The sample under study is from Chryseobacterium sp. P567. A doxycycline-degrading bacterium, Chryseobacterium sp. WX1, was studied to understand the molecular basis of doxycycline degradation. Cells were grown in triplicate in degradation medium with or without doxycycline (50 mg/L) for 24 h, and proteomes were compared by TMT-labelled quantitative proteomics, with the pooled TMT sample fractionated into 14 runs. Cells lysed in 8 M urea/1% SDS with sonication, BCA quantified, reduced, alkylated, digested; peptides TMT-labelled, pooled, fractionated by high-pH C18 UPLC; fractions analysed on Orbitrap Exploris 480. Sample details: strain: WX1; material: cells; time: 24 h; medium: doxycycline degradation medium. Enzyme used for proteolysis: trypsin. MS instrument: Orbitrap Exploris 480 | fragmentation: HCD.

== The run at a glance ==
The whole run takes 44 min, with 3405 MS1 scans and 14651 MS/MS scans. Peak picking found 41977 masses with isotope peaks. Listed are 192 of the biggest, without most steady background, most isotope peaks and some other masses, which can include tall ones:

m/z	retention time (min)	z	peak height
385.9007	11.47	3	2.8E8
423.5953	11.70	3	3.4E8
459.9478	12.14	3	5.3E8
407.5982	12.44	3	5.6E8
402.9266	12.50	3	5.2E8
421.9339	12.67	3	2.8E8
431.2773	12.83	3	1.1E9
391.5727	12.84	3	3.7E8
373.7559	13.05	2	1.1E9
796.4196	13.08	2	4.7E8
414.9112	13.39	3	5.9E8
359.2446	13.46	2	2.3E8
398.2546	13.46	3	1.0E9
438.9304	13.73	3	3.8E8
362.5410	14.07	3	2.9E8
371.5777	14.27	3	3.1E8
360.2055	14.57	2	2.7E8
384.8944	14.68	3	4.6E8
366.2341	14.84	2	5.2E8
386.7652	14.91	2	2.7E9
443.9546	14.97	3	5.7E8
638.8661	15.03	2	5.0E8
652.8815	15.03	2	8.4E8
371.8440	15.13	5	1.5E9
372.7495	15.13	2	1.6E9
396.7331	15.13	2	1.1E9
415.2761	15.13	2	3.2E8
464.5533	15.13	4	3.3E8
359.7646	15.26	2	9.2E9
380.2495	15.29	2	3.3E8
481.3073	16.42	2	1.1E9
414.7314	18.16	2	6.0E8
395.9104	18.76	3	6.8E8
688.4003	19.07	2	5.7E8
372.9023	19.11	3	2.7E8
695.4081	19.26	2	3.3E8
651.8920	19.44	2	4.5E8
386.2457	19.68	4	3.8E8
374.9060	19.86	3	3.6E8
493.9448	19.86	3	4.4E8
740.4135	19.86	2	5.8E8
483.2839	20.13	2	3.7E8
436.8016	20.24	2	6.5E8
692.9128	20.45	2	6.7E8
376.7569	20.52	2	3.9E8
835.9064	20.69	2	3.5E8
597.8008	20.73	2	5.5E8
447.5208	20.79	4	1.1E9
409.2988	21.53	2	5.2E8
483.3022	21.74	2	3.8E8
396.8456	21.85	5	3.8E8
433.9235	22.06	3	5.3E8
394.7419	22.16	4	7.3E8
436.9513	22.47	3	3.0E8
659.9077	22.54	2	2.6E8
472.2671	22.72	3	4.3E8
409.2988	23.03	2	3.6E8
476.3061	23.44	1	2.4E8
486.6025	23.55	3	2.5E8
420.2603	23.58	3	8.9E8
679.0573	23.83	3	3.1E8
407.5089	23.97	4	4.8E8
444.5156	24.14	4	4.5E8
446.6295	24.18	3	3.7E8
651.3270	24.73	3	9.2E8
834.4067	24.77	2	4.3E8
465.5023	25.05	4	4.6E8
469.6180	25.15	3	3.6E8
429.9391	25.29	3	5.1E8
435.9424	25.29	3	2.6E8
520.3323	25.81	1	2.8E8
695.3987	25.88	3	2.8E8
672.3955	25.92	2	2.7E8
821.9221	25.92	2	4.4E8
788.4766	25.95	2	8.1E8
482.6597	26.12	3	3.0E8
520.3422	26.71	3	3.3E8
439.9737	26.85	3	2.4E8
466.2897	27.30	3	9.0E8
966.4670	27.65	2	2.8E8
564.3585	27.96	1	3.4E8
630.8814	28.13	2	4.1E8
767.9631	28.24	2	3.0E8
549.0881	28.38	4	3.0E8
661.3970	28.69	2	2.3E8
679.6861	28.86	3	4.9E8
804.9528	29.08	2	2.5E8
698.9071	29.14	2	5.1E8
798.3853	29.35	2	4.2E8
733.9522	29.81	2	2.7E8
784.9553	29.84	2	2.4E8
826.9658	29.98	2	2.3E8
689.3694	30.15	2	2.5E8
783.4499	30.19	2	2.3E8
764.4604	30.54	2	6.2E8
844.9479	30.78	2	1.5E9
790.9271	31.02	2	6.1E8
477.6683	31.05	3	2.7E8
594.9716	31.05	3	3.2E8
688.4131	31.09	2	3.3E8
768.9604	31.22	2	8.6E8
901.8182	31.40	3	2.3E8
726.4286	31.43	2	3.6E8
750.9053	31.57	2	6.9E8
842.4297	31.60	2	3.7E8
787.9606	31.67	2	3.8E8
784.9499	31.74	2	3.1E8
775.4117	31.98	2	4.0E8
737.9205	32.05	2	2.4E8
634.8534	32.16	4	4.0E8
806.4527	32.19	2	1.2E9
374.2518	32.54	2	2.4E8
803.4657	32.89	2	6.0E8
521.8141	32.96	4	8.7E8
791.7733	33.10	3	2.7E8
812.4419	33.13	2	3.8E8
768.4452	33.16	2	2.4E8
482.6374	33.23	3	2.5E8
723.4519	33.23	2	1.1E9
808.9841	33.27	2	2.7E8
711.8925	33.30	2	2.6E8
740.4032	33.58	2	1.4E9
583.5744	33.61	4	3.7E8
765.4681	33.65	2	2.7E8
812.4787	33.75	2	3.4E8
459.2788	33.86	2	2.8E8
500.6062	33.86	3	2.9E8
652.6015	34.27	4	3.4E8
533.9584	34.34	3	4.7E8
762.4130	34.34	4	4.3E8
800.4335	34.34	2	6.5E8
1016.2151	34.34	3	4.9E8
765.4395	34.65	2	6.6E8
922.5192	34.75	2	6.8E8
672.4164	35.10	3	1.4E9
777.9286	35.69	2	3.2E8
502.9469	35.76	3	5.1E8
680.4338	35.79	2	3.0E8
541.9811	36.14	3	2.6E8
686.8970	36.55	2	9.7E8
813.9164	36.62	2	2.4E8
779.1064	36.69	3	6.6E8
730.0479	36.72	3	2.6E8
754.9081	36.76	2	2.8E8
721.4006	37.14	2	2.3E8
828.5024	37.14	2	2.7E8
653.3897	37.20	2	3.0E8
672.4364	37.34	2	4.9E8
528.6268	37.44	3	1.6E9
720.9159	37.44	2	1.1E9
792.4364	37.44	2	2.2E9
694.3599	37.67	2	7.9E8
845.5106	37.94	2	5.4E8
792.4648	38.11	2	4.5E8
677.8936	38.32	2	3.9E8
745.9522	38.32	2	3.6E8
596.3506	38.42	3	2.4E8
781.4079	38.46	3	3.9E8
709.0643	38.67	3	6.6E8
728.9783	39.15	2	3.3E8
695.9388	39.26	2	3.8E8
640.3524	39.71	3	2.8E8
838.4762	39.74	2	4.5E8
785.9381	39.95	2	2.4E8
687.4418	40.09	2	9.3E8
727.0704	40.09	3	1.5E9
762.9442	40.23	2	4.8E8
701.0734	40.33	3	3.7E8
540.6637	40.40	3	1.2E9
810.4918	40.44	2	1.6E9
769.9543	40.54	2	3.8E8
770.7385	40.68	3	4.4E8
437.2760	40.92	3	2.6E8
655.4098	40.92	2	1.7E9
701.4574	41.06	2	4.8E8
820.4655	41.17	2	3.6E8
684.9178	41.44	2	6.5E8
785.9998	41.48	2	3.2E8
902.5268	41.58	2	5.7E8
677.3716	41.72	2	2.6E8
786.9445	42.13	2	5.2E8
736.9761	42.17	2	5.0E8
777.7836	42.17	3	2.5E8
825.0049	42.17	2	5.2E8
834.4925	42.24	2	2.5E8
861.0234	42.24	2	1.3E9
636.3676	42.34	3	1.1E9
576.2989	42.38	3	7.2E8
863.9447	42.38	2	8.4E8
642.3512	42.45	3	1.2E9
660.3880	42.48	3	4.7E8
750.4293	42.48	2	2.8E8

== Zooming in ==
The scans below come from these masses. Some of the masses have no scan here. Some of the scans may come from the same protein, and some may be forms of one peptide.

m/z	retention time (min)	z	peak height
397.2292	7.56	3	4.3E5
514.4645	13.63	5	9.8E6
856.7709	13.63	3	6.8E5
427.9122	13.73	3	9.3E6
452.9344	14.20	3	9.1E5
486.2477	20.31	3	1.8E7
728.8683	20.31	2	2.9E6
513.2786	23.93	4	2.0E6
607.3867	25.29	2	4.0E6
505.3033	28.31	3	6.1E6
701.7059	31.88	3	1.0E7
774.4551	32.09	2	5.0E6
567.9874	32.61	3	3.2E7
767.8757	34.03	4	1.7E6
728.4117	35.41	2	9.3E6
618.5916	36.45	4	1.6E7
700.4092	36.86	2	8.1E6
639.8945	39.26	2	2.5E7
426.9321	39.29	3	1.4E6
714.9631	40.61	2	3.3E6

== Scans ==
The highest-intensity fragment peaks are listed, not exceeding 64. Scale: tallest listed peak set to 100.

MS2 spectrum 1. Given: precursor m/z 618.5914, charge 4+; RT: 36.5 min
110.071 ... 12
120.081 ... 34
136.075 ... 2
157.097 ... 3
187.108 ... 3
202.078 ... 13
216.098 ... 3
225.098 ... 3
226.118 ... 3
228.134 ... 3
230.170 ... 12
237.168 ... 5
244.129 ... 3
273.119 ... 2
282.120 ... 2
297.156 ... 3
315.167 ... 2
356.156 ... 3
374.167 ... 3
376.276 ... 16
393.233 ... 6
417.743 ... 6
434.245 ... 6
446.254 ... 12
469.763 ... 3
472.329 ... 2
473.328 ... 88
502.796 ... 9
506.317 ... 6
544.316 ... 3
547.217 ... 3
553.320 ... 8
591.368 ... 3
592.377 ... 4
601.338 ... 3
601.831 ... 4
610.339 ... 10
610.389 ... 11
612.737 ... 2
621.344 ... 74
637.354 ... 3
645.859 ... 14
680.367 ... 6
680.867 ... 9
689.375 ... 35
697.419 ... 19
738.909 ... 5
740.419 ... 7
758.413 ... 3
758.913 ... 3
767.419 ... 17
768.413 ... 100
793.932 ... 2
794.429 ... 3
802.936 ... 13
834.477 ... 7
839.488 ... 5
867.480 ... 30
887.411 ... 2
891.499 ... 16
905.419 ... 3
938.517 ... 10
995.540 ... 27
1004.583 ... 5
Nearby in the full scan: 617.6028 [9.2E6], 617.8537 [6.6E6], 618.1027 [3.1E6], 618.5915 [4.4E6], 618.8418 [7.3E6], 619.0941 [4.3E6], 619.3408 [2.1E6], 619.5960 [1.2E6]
Proposed peptide: (+229.16)-YLDFVAGVSANTLGHSHPK(+229.16) (prob. 0.99)
Peak annotations: y1 = 376.276, y2 = 473.328, y2²⁺ = 237.168, y3 = 610.389, y4 = 697.419, y5 = 834.477, y5²⁺ = 417.743, y6 = 891.499, y6²⁺ = 446.254, y7 = 1004.583, y7²⁺ = 502.796, y8²⁺ = 553.320, y9²⁺ = 610.339, y10²⁺ = 645.859, y11²⁺ = 689.375, y12²⁺ = 738.909, y13²⁺ = 767.419, y14²⁺ = 802.936, b1 = 393.233, b2 = 506.317, b3 = 621.344, b4 = 768.413, b5 = 867.480, b6 = 938.517, b7 = 995.540, y3-H2O = 592.377, y8-H2O²⁺ = 544.316, y9-H2O²⁺ = 601.338, y9-NH3²⁺ = 601.831, y11-H2O²⁺ = 680.367, y11-NH3²⁺ = 680.867, y13-H2O²⁺ = 758.413, y13-NH3²⁺ = 758.913, y14-H2O²⁺ = 793.932, y14-NH3²⁺ = 794.429, a4 = 740.419, a5 = 839.488, internal GV = 157.097, internal VS = 187.108, internal NT = 216.098, internal HS = 225.098, internal GVS-H2O = 226.118, internal VAG = 228.134, internal GVS = 244.129, internal SAN = 273.119, internal GHS = 282.120, internal AGVS = 315.167, internal SANT = 374.167, Imm-H = 110.071, Imm-F = 120.081, Imm-Y = 136.075, cleaved tag = 230.170

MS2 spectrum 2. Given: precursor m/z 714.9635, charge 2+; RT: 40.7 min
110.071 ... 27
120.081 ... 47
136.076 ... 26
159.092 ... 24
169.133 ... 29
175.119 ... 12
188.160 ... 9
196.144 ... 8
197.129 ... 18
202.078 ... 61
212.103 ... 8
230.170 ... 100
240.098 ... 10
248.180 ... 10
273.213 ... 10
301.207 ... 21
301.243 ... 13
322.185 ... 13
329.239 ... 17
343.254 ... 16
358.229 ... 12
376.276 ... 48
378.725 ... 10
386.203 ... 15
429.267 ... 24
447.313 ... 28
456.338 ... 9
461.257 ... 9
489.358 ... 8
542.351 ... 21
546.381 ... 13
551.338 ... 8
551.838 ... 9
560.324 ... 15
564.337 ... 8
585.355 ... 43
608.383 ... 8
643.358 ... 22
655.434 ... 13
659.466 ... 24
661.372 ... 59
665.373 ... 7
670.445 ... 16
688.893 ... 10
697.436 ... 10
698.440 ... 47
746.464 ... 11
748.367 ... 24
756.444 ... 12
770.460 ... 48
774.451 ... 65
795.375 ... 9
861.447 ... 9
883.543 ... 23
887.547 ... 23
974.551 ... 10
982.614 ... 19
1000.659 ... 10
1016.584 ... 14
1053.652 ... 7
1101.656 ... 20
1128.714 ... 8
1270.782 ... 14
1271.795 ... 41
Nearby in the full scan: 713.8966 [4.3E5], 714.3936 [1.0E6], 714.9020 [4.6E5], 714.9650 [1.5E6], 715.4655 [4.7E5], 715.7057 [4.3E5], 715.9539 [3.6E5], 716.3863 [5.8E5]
Proposed peptide: (+229.16)-AQLLDLVAK(+229.16) (prob. 0.99)
Peak annotations: y1 = 376.276, y2 = 447.313, y3 = 546.381, y4 = 659.466, y7 = 1000.659, y8 = 1128.714, b1 = 301.207, b2 = 429.267, b3 = 542.351, b4 = 655.434, b5 = 770.460, b6 = 883.543, b7 = 982.614, b8 = 1053.652, a1 = 273.213, cleaved tag = 230.170

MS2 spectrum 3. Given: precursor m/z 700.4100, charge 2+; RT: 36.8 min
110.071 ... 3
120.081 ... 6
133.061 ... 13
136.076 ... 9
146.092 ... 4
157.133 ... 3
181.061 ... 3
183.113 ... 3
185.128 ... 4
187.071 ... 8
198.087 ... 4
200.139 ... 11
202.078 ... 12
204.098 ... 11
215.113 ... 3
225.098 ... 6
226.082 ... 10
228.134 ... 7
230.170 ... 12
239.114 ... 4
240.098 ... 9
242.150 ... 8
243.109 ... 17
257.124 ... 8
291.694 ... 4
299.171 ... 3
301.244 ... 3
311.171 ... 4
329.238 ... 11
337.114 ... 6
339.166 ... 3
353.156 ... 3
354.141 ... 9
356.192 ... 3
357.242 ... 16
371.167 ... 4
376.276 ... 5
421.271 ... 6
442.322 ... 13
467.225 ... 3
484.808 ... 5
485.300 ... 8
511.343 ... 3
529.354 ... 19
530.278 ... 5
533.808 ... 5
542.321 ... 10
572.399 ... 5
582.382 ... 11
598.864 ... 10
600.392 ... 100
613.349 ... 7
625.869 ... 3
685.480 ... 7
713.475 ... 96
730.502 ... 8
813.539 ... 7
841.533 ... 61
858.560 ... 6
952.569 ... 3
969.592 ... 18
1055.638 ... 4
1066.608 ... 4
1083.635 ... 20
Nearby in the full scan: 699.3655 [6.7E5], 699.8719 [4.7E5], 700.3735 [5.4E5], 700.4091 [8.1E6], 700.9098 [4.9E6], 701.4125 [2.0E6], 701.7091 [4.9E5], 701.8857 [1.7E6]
Proposed peptide: (+229.16)-VLSALQQNIAN (prob. 0.99)
Peak annotations: y1 = 133.061, y2 = 204.098, b1 = 329.238, b2 = 442.322, b3 = 529.354, b4 = 600.392, b5 = 713.475, b6 = 841.533, b7 = 969.592, b8 = 1083.635, y2-NH3 = 187.071, y3-H2O = 299.171, b3-H2O = 511.343, b4-H2O = 582.382, b7-NH3 = 952.569, b8-NH3 = 1066.608, a1 = 301.244, a4 = 572.399, a5 = 685.480, a6 = 813.539, a8 = 1055.638, internal AL-CO = 157.133, internal AL = 185.128, internal NI-CO = 200.139, internal QN-CO = 215.113, internal NI = 228.134, internal LQ = 242.150, internal QN = 243.109, internal QQ = 257.124, internal QNI = 356.192, internal QQN = 371.167, cleaved tag = 230.170

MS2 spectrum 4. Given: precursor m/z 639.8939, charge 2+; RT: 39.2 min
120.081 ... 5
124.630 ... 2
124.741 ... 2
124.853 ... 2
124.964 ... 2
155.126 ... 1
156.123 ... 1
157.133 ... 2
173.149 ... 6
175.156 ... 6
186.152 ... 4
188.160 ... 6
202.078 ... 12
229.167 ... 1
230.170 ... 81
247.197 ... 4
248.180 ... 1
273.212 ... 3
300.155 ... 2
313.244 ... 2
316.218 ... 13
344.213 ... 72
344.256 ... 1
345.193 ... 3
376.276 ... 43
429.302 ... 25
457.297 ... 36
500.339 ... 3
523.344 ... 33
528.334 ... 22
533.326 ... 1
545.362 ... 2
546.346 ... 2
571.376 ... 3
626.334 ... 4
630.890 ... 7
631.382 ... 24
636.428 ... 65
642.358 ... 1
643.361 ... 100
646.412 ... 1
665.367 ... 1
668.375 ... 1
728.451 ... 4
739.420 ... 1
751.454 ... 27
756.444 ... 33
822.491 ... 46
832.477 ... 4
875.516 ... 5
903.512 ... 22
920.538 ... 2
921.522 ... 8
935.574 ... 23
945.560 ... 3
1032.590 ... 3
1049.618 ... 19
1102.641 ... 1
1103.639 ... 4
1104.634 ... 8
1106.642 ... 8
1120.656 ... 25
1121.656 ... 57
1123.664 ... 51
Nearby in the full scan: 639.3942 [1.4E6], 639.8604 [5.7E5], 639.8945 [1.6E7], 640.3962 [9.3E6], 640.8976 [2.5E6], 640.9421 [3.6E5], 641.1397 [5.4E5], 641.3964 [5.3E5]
Proposed peptide: (+229.16)-NIADLFK(+229.16) (prob. 0.99)
Peak annotations: y1 = 376.276, y2 = 523.344, y3 = 636.428, y4 = 751.454, y5 = 822.491, y6 = 935.574, b1 = 344.213, b2 = 457.297, b3 = 528.334, b4 = 643.361, b5 = 756.444, b6 = 903.512, b4-NH3 = 626.334, b5-NH3 = 739.420, a1 = 316.218, a2 = 429.302, a3 = 500.339, a5 = 728.451, a6 = 875.516, parent-H2O²⁺ = 630.890, parent-NH3²⁺ = 631.382, internal IAD = 300.155, Imm-F = 120.081, cleaved tag = 230.170

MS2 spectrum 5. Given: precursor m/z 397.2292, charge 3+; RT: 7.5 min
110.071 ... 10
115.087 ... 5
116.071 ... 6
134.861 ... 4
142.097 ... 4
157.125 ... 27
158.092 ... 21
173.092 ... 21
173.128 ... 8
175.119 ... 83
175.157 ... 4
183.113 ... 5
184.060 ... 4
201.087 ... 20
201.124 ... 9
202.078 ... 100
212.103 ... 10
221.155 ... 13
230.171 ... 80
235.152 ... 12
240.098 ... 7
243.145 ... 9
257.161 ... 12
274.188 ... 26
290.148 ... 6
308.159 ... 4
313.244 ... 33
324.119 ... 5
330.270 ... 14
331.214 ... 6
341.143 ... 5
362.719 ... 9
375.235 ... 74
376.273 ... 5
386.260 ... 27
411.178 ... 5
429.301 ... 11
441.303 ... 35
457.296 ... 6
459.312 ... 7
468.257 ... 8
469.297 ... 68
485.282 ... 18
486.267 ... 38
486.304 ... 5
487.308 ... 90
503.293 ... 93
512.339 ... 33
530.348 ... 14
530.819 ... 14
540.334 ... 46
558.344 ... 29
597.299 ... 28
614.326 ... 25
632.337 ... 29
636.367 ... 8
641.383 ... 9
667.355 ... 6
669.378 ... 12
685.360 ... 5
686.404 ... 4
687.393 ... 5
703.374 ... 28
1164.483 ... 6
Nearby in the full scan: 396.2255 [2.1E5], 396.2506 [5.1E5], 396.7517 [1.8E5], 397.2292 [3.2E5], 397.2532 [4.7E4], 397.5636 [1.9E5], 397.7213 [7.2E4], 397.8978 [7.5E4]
Proposed peptide: EK(+229.16)AEQTVR (prob. 0.99)
Peak annotations: y1 = 175.119, y2 = 274.188, y3 = 375.235, y4 = 503.293, y5 = 632.337, y6 = 703.374, y7²⁺ = 530.819, b2 = 487.308, b3 = 558.344, b4 = 687.393, y1-NH3 = 158.092, y2-NH3 = 257.161, y4-H2O = 485.282, y4-NH3 = 486.267, y4-H2O²⁺ = 243.145, y5-H2O = 614.326, y5-NH3²⁺ = 308.159, y6-H2O = 685.360, b2-H2O = 469.297, b2-H2O²⁺ = 235.152, b3-H2O = 540.334, b4-H2O = 669.378, a2 = 459.312, a3 = 530.348, internal AE-CO = 173.092, internal TV-CO = 173.128, internal TV-H2O = 183.113, internal AE = 201.087, internal TV = 201.124, internal K(+229.16)A = 429.301, internal K(+229.16)AEQ = 686.404, cleaved tag = 230.171

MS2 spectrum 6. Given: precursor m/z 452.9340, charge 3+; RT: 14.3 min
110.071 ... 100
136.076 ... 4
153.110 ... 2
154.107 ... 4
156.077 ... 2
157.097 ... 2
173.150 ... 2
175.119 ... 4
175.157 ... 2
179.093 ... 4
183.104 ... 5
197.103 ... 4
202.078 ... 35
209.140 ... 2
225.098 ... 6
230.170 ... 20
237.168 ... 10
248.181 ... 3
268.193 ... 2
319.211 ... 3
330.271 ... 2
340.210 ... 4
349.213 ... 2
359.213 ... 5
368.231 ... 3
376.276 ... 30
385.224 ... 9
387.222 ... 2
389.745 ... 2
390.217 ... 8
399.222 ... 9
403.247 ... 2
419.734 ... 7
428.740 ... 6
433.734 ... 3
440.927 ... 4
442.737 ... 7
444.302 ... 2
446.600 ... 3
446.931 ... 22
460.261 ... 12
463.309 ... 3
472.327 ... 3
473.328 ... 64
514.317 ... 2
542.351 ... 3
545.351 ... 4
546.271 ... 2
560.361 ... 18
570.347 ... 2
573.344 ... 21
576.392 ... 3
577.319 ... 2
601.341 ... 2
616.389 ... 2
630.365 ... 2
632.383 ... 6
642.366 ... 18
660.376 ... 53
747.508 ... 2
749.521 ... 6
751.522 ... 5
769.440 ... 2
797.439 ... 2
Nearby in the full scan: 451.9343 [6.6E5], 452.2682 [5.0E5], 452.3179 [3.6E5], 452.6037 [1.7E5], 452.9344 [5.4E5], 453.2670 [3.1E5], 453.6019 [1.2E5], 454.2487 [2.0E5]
Proposed peptide: (+229.16)-ETLSHSPK(+229.16) (prob. 0.99)
Peak annotations: y1 = 376.276, y2 = 473.328, y2²⁺ = 237.168, y3 = 560.361, y4²⁺ = 349.213, b1 = 359.213, b2 = 460.261, b3 = 573.344, b4 = 660.376, b5 = 797.439, b5²⁺ = 399.222, b6²⁺ = 442.737, y3-H2O = 542.351, y4-H2O²⁺ = 340.210, b4-H2O = 642.366, b5-H2O²⁺ = 390.217, b6-H2O²⁺ = 433.734, a3 = 545.351, a4 = 632.383, a5 = 769.440, parent-H2O³⁺ = 446.931, internal SH-CO = 197.103, internal SH = 225.098, Imm-H = 110.071, cleaved tag = 230.170

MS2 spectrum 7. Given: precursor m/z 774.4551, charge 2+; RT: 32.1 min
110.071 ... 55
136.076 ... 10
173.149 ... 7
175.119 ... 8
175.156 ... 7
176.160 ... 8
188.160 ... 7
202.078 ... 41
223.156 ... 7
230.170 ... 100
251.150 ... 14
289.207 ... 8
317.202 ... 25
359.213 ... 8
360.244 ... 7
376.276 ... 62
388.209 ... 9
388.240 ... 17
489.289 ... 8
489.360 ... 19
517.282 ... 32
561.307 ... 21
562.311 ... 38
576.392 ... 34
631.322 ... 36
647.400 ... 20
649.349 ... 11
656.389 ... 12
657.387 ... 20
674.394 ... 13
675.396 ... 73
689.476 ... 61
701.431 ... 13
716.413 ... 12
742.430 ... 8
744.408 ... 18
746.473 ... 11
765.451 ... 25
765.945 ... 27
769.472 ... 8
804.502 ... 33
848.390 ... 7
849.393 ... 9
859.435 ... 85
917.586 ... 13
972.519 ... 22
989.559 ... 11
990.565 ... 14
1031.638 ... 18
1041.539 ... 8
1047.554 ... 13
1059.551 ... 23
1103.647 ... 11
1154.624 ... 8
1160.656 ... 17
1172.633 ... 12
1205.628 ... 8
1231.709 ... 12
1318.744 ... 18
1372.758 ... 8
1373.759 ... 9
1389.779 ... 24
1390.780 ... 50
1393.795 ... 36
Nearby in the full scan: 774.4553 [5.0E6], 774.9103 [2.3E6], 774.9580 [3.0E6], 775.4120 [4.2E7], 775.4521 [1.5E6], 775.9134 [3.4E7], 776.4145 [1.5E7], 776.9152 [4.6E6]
Proposed peptide: (+229.16)-SAENIDLSLK(+229.16) (prob. 0.99)
Peak annotations: y1 = 376.276, y2 = 489.360, y3 = 576.392, y4 = 689.476, y5 = 804.502, y6 = 917.586, y7 = 1031.638, y9 = 1231.709, b1 = 317.202, b2 = 388.240, b3 = 517.282, b4 = 631.322, b5 = 744.408, b6 = 859.435, b7 = 972.519, b8 = 1059.551, b9 = 1172.633, b8-H2O = 1041.539, b9-H2O = 1154.624, a1 = 289.207, a2 = 360.244, a3 = 489.289, a5 = 716.413, parent-H2O²⁺ = 765.451, parent-NH3²⁺ = 765.945, cleaved tag = 230.170

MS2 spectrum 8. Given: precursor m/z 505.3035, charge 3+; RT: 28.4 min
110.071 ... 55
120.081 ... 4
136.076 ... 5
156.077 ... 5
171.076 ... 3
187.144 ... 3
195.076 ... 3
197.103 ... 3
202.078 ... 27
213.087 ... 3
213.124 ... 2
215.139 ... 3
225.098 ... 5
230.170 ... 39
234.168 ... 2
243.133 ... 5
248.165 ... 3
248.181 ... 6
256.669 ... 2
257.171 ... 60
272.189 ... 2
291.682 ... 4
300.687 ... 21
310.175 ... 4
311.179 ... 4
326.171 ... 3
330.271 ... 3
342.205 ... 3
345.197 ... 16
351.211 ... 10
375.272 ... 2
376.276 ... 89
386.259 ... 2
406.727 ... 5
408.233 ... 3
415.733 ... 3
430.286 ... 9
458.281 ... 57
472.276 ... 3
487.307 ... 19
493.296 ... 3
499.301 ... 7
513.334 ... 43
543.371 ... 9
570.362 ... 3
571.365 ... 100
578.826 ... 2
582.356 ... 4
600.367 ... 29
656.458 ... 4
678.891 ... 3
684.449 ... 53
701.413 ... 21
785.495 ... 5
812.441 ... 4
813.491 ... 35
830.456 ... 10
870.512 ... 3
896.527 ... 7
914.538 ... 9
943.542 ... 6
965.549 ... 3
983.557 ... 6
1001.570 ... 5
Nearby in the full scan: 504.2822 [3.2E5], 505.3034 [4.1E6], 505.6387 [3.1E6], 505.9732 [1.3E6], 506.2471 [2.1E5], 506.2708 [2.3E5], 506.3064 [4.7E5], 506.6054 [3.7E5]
Proposed peptide: (+229.16)-DLILETSHK(+229.16) (prob. 0.99)
Peak annotations: y1 = 376.276, y2 = 513.334, y2²⁺ = 257.171, y3 = 600.367, y3²⁺ = 300.687, y4 = 701.413, y4²⁺ = 351.211, y5 = 830.456, y5²⁺ = 415.733, y6 = 943.542, y6²⁺ = 472.276, b1 = 345.197, b2 = 458.281, b3 = 571.365, b4 = 684.449, b5 = 813.491, b6 = 914.538, b7 = 1001.570, y3-H2O = 582.356, y3-H2O²⁺ = 291.682, y4-H2O²⁺ = 342.205, y5-H2O = 812.441, y5-H2O²⁺ = 406.727, b6-H2O = 896.527, b7-H2O = 983.557, a2 = 430.286, a3 = 543.371, a4 = 656.458, a5 = 785.495, parent-H2O³⁺ = 499.301, internal SH-CO = 197.103, internal LE-CO = 215.139, internal SH = 225.098, internal LE = 243.133, Imm-H = 110.071, cleaved tag = 230.170

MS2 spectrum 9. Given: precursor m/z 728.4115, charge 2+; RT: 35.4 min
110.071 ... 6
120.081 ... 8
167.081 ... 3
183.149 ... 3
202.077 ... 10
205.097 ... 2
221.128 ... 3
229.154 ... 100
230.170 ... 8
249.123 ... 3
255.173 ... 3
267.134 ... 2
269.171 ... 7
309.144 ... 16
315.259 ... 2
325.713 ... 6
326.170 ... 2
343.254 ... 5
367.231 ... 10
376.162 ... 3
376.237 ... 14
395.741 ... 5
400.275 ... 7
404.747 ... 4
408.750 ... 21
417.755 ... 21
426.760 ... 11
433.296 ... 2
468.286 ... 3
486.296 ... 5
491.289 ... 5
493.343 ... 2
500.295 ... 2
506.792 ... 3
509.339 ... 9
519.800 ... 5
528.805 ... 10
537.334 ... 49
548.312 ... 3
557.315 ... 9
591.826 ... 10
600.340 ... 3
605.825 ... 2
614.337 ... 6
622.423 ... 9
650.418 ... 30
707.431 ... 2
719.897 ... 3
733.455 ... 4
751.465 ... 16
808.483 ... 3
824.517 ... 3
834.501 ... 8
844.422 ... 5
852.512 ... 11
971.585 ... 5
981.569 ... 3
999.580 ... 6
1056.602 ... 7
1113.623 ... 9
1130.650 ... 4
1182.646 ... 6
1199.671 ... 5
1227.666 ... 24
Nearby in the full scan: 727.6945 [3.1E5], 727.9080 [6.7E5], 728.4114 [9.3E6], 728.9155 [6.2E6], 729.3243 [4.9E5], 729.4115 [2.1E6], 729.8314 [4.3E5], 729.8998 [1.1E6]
Proposed peptide: (+229.16)-LGHITTFGGNPL (prob. 0.99)
Peak annotations: y2 = 229.154, b1 = 343.254, b2 = 400.275, b3 = 537.334, b4 = 650.418, b5 = 751.465, b6 = 852.512, b6²⁺ = 426.760, b7 = 999.580, b7²⁺ = 500.295, b8 = 1056.602, b8²⁺ = 528.805, b9 = 1113.623, b9²⁺ = 557.315, b10 = 1227.666, b10²⁺ = 614.337, y3-NH3 = 326.170, b5-H2O = 733.455, b6-H2O = 834.501, b6-H2O²⁺ = 417.755, b7-H2O = 981.569, b7-H2O²⁺ = 491.289, b8-H2O²⁺ = 519.800, b9-H2O²⁺ = 548.312, b10-NH3²⁺ = 605.825, a1 = 315.259, a3 = 509.339, a4 = 622.423, a6 = 824.517, a7 = 971.585, a10 = 1199.671, parent-NH3²⁺ = 719.897, internal FG = 205.097, internal TF-CO = 221.128, internal TF = 249.123, internal FGGN = 376.162, Imm-H = 110.071, Imm-F = 120.081, cleaved tag = 230.170

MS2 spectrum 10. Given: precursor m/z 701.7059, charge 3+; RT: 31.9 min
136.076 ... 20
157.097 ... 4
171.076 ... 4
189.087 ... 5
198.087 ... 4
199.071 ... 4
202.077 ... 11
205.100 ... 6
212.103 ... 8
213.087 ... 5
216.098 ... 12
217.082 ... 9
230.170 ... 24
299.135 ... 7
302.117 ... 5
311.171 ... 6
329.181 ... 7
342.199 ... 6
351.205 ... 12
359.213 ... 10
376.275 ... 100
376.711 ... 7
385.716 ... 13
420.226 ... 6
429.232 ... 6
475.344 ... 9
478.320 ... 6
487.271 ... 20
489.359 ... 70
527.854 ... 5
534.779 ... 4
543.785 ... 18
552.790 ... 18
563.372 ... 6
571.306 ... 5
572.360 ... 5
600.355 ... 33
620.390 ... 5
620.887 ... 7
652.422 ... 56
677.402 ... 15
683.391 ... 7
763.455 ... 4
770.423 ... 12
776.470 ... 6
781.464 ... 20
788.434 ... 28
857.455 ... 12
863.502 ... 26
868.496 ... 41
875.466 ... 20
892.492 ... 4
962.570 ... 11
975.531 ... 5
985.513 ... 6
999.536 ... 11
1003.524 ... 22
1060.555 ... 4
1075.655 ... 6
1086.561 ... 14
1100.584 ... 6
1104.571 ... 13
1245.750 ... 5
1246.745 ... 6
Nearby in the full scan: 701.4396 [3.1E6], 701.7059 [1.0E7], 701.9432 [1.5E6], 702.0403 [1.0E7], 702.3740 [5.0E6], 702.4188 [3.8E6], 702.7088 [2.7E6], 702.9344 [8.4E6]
Proposed peptide: (+229.16)-EQLTSSQTMSEYIK(+229.16) (prob. 0.99)
Peak annotations: y1 = 376.275, y2 = 489.359, y3 = 652.422, y4 = 781.464, y5 = 868.496, y6 = 999.536, y7 = 1100.584, b1 = 359.213, b2 = 487.271, b3 = 600.355, b5 = 788.434, b6 = 875.466, b7 = 1003.524, b8 = 1104.571, y4-H2O = 763.455, b4-H2O = 683.391, b5-H2O = 770.423, b6-H2O = 857.455, b7-H2O = 985.513, b8-H2O = 1086.561, a3 = 572.360, a7 = 975.531, internal TS-H2O = 171.076, internal TS = 189.087, internal SQ-H2O = 198.087, internal SE-H2O = 199.071, internal SQ = 216.098, internal SE = 217.082, Imm-Y = 136.076, cleaved tag = 230.170

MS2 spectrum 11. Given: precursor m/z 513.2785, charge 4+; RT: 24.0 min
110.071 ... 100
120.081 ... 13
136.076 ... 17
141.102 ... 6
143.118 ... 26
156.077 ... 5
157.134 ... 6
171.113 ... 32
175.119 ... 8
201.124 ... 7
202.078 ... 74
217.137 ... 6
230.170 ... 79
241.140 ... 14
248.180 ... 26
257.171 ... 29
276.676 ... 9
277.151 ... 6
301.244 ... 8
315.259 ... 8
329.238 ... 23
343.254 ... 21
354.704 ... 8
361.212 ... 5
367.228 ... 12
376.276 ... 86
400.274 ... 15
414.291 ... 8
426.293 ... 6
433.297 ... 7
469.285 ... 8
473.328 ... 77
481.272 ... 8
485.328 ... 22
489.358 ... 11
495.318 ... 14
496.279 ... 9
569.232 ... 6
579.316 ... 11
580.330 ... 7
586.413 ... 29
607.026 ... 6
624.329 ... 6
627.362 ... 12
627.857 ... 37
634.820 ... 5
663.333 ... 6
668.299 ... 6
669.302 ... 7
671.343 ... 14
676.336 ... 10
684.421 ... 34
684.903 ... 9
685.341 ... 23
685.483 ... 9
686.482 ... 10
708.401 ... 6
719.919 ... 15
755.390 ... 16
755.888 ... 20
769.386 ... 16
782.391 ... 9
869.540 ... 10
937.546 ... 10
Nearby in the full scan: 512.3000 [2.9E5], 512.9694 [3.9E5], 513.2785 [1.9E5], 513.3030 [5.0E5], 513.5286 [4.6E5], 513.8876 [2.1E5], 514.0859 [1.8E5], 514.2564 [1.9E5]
Proposed peptide: (+229.16)-MFAYSERPGTPAHK(+229.16) (prob. 0.55); none of these (prob. 0.45)
Peak annotations: y1 = 376.276, y2²⁺ = 257.171, b1 = 361.212, b3 = 579.316, b9²⁺ = 634.820, b10²⁺ = 685.341, b12²⁺ = 769.386, b10-H2O²⁺ = 676.336, Imm-H = 110.071, Imm-F = 120.081, Imm-Y = 136.076, cleaved tag = 230.170

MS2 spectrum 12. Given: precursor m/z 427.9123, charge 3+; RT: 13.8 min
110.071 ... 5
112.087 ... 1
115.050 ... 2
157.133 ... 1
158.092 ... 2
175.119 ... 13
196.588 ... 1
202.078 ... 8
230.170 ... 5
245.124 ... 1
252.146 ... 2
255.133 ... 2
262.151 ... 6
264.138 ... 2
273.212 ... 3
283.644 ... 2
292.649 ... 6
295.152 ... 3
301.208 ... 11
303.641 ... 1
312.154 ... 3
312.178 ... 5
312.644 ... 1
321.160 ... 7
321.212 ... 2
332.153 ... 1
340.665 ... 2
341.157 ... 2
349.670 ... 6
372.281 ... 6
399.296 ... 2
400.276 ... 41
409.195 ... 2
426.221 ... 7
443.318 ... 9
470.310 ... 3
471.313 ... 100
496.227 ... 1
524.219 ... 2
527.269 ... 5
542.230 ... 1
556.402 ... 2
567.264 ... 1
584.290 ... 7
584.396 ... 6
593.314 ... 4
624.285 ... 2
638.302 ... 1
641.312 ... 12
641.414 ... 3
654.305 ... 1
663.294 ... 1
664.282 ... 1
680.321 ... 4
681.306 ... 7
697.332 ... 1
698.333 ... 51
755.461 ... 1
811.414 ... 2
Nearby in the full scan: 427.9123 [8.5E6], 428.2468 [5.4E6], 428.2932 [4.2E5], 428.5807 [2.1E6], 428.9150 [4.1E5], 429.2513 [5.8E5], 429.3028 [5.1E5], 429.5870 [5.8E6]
Proposed peptide: (+229.16)-AVAIGGGTNHR (prob. 0.99)
Peak annotations: y1 = 175.119, y2 = 312.178, y3 = 426.221, y4 = 527.269, y4²⁺ = 264.138, y5 = 584.290, y5²⁺ = 292.649, y6 = 641.312, y6²⁺ = 321.160, y7 = 698.333, y7²⁺ = 349.670, y8 = 811.414, b1 = 301.208, b2 = 400.276, b3 = 471.313, b4 = 584.396, b5 = 641.414, b7 = 755.461, y1-NH3 = 158.092, y2-NH3 = 295.152, y3-NH3 = 409.195, y4-H2O²⁺ = 255.133, y5-NH3 = 567.264, y5-H2O²⁺ = 283.644, y6-NH3 = 624.285, y6-H2O²⁺ = 312.154, y6-NH3²⁺ = 312.644, y7-H2O = 680.321, y7-NH3 = 681.306, y7-H2O²⁺ = 340.665, y7-NH3²⁺ = 341.157, a1 = 273.212, a2 = 372.281, a3 = 443.318, a4 = 556.402, internal GG = 115.050, Imm-H = 110.071, Imm-R-NH3 = 112.087, cleaved tag = 230.170

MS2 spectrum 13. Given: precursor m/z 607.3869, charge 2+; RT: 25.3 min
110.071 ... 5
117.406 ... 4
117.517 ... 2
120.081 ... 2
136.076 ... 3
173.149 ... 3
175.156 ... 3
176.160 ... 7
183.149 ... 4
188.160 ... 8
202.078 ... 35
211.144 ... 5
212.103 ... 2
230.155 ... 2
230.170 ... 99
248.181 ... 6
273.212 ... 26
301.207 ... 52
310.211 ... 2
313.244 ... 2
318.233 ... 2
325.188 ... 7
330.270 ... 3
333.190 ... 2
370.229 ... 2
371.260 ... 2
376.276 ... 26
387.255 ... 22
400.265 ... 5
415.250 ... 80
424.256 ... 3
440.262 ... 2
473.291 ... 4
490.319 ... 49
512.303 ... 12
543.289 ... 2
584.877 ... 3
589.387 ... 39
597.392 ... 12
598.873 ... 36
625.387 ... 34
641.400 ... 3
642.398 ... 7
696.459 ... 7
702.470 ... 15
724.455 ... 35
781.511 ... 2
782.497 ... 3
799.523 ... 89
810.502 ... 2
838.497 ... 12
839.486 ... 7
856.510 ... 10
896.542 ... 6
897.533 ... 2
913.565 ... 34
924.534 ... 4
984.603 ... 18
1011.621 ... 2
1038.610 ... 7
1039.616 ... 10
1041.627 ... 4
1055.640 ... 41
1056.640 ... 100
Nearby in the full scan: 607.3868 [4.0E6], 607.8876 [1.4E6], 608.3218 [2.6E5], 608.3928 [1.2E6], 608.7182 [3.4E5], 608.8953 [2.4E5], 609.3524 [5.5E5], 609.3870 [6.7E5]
Proposed peptide: (+229.16)-ANPLVNK(+229.16) (prob. 0.99)
Peak annotations: y1 = 376.276, y2 = 490.319, y3 = 589.387, y4 = 702.470, y5 = 799.523, y5²⁺ = 400.265, y6 = 913.565, b1 = 301.207, b2 = 415.250, b3 = 512.303, b4 = 625.387, b5 = 724.455, b6 = 838.497, y2-NH3 = 473.291, y5-NH3 = 782.497, y6-NH3 = 896.542, a1 = 273.212, a2 = 387.255, a4 = 597.392, a5 = 696.459, a6 = 810.502, parent-NH3²⁺ = 598.873, internal PL-CO = 183.149, internal PL = 211.144, internal NP = 212.103, internal PLV = 310.211, internal NPL = 325.188, internal NPLV = 424.256, cleaved tag = 230.170

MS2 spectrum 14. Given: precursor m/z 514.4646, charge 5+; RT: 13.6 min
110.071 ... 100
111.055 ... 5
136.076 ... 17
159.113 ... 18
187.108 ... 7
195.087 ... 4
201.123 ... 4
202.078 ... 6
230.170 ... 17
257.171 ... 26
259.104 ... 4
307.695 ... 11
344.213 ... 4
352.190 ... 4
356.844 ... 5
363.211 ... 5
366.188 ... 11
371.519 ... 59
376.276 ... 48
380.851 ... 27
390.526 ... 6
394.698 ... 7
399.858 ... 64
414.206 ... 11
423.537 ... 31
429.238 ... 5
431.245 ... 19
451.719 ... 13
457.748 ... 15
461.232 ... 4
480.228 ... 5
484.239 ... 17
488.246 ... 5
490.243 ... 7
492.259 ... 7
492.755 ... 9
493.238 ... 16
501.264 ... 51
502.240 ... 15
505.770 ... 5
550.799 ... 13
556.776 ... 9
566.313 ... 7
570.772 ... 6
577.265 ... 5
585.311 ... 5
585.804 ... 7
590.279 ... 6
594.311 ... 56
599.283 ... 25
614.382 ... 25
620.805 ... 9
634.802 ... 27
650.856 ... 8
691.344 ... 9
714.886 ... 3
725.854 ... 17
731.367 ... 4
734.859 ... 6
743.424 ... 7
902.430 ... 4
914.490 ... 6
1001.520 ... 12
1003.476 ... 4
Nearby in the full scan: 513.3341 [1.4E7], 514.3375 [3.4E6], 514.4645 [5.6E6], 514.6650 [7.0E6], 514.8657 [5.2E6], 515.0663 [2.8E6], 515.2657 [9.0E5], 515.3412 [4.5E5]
Proposed peptide: (+229.16)-NSYHGNTHGALSVSGNETHK(+229.16) (prob. 0.99)
Peak annotations: y1 = 376.276, y2²⁺ = 257.171, y3 = 614.382, y3²⁺ = 307.695, y4 = 743.424, y5²⁺ = 429.238, y6 = 914.490, y6²⁺ = 457.748, y7 = 1001.520, y7²⁺ = 501.264, y8²⁺ = 550.799, y10²⁺ = 650.856, y12²⁺ = 714.886, b1 = 344.213, b2 = 431.245, b3 = 594.311, b4 = 731.367, b4²⁺ = 366.188, b5²⁺ = 394.698, b6 = 902.430, b6²⁺ = 451.719, b7 = 1003.476, b7²⁺ = 502.240, b8²⁺ = 570.772, b8³⁺ = 380.851, b9²⁺ = 599.283, b9³⁺ = 399.858, b10²⁺ = 634.802, b10³⁺ = 423.537, b11²⁺ = 691.344, b11³⁺ = 461.232, b12²⁺ = 734.859, b12³⁺ = 490.243, y4-H2O²⁺ = 363.211, y7-H2O²⁺ = 492.259, y7-NH3²⁺ = 492.755, y9-H2O²⁺ = 585.311, y9-NH3²⁺ = 585.804, b7-H2O²⁺ = 493.238, b9-H2O²⁺ = 590.279, b12-H2O²⁺ = 725.854, a3 = 566.313, internal SV-CO = 159.113, internal SV = 187.108, internal HG = 195.087, internal LS = 201.123, internal SGN = 259.104, Imm-H = 110.071, Imm-Y = 136.076, cleaved tag = 230.170

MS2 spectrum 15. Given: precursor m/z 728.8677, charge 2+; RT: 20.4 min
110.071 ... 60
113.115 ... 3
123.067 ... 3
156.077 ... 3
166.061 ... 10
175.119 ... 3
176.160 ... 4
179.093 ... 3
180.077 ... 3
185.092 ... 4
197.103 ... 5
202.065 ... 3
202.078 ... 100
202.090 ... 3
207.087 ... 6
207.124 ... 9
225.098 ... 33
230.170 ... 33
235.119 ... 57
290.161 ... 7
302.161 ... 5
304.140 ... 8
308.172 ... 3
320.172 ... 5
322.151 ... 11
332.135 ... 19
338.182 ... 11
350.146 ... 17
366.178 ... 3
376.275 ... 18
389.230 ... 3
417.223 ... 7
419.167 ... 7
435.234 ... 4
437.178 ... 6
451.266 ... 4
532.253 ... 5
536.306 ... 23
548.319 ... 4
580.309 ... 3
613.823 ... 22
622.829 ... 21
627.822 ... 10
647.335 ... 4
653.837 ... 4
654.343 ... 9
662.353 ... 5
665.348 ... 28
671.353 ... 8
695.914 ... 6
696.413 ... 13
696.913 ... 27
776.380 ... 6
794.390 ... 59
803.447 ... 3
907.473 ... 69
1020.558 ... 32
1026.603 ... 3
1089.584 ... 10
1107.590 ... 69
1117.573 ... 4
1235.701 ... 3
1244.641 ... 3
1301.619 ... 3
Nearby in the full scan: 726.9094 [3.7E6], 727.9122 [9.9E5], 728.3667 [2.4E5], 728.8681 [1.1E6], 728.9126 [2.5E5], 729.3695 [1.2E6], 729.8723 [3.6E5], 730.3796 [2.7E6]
Proposed peptide: DPHSIIEEC(+57.02)K(+229.16) (prob. 0.99)
Peak annotations: y1 = 376.275, y2 = 536.306, y3 = 665.348, y4 = 794.390, y5 = 907.473, y6 = 1020.558, y7 = 1107.590, y8 = 1244.641, y8²⁺ = 622.829, y9²⁺ = 671.353, b3 = 350.146, b4 = 437.178, y3-H2O = 647.335, y4-H2O = 776.380, y7-H2O = 1089.584, y8-H2O²⁺ = 613.823, y9-H2O²⁺ = 662.353, b3-H2O = 332.135, b4-H2O = 419.167, b5-H2O = 532.253, a2 = 185.092, a3 = 322.151, internal HS-CO = 197.103, internal HS-H2O = 207.087, internal PH-CO = 207.124, internal HS = 225.098, internal PH = 235.119, internal HSI-H2O = 320.172, internal HSI = 338.182, internal PHSI = 435.234, internal HSII = 451.266, internal PHSII = 548.319, Imm-H = 110.071, cleaved tag = 230.170

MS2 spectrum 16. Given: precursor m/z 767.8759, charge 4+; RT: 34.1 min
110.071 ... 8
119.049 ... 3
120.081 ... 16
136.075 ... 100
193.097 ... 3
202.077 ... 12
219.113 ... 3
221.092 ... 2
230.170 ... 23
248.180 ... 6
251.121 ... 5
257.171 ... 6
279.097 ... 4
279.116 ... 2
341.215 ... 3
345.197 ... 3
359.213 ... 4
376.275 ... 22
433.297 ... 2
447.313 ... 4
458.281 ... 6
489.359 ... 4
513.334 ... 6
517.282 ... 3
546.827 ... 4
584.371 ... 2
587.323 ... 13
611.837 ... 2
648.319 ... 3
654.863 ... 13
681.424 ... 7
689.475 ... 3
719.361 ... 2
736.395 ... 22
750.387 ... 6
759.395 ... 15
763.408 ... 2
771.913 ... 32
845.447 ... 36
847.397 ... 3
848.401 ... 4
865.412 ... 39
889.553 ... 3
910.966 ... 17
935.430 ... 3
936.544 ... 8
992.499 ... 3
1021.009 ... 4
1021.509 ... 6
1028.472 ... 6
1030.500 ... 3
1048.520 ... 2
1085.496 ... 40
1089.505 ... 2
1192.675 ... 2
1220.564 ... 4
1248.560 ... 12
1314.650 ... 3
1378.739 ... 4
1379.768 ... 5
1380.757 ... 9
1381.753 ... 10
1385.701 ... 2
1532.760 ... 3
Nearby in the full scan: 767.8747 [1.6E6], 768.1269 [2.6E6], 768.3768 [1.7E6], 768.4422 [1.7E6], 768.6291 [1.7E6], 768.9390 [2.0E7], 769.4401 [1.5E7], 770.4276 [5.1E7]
Proposed peptide: (+229.16)-EVEYDYGYMFAYSERPGTPAHK(+229.16) (prob. 0.99)
Peak annotations: y1 = 376.275, y2 = 513.334, y2²⁺ = 257.171, y3 = 584.371, y4 = 681.424, y4²⁺ = 341.215, y7 = 936.544, y8²⁺ = 546.827, y10²⁺ = 654.863, y11²⁺ = 736.395, y12²⁺ = 771.913, y13²⁺ = 845.447, y14²⁺ = 910.966, y15²⁺ = 992.499, y16²⁺ = 1021.009, b1 = 359.213, b2 = 458.281, b3 = 587.323, b4 = 750.387, b5 = 865.412, b6 = 1028.472, b7 = 1085.496, b8 = 1248.560, b5-H2O = 847.397, a8 = 1220.564, internal YG-CO = 193.097, internal FA = 219.113, internal YG = 221.092, internal MF-CO = 251.121, internal YD = 279.097, internal MF = 279.116, Imm-H = 110.071, Imm-F = 120.081, Imm-Y = 136.075, cleaved tag = 230.170, y16²⁺+i = 1021.509

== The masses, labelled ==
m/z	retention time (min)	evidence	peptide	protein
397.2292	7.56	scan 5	EK(+229.16)AEQTVR	miaB
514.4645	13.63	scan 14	(+229.16)-NSYHGNTHGALSVSGNETHK(+229.16)	Aspartate aminotransferase family protein (A0A411DU21)
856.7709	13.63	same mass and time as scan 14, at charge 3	(+229.16)-NSYHGNTHGALSVSGNETHK(+229.16)	Aspartate aminotransferase family protein (A0A411DU21)
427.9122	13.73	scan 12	(+229.16)-AVAIGGGTNHR	nadC
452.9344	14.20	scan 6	(+229.16)-ETLSHSPK(+229.16)	Aspartate aminotransferase family protein (A0A411DU21)
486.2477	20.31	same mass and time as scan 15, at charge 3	DPHSIIEEC(+57.02)K(+229.16)	miaB
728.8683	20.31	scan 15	DPHSIIEEC(+57.02)K(+229.16)	miaB
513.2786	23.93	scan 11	(+229.16)-MFAYSERPGTPAHK(+229.16) (uncertain)	miaB, if the peptide is right
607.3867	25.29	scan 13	(+229.16)-ANPLVNK(+229.16)	1-acyl-sn-glycerol-3-phosphate acyltransferase (A0A411DIK5)
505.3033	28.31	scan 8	(+229.16)-DLILETSHK(+229.16)	histidine kinase (A0A411DTV1)
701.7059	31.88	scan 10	(+229.16)-EQLTSSQTMSEYIK(+229.16)	1-acyl-sn-glycerol-3-phosphate acyltransferase (A0A411DIK5)
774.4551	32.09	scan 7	(+229.16)-SAENIDLSLK(+229.16)	nadC
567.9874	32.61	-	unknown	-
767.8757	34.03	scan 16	(+229.16)-EVEYDYGYMFAYSERPGTPAHK(+229.16)	miaB
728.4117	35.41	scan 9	(+229.16)-LGHITTFGGNPL	Aspartate aminotransferase family protein (A0A411DU21)
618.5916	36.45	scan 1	(+229.16)-YLDFVAGVSANTLGHSHPK(+229.16)	Aspartate aminotransferase family protein (A0A411DU21)
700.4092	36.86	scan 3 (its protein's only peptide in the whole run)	(+229.16)-VLSALQQNIAN	DUF3467 domain-containing protein (A0A1Z3W4W6) (rests on one peptide)
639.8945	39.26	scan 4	(+229.16)-NIADLFK(+229.16)	histidine kinase (A0A411DTV1)
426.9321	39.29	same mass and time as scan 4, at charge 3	(+229.16)-NIADLFK(+229.16)	histidine kinase (A0A411DTV1)
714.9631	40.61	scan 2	(+229.16)-AQLLDLVAK(+229.16)	miaB

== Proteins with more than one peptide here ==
- Scans 1, 6, 9 and 14: 4 peptides of Aspartate aminotransferase family protein (EU348_05490, A0A411DU21, Chryseobacterium indologenes). These scans cover residues 37-55, 130-149 and 264-283 of its 391 residues.
- Scans 2, 5, 15 and 16: 4 peptides of tRNA-2-methylthio-N(6)-dimethylallyladenosine synthase (miaB, A0AAD0Z154, Chryseobacterium indologenes). These scans cover residues 74-81, 199-208, 254-262 and 362-383 of its 478 residues. Scan 11 may belong here too.
- Scans 4 and 8: 2 peptides of histidine kinase (EU348_04585, A0A411DTV1, Chryseobacterium indologenes). These scans cover residues 39-45 and 486-494 of its 732 residues.
- Scans 7 and 12: 2 peptides of nicotinate-nucleotide diphosphorylase (carboxylating) (nadC, A0A411DR94, Chryseobacterium indologenes). These scans cover residues 150-160 and 274-283 of its 286 residues.
- Scans 10 and 13: 2 peptides of 1-acyl-sn-glycerol-3-phosphate acyltransferase (EU348_03165, A0A411DIK5, Chryseobacterium indologenes). These scans cover residues 153-166 and 365-371 of its 380 residues.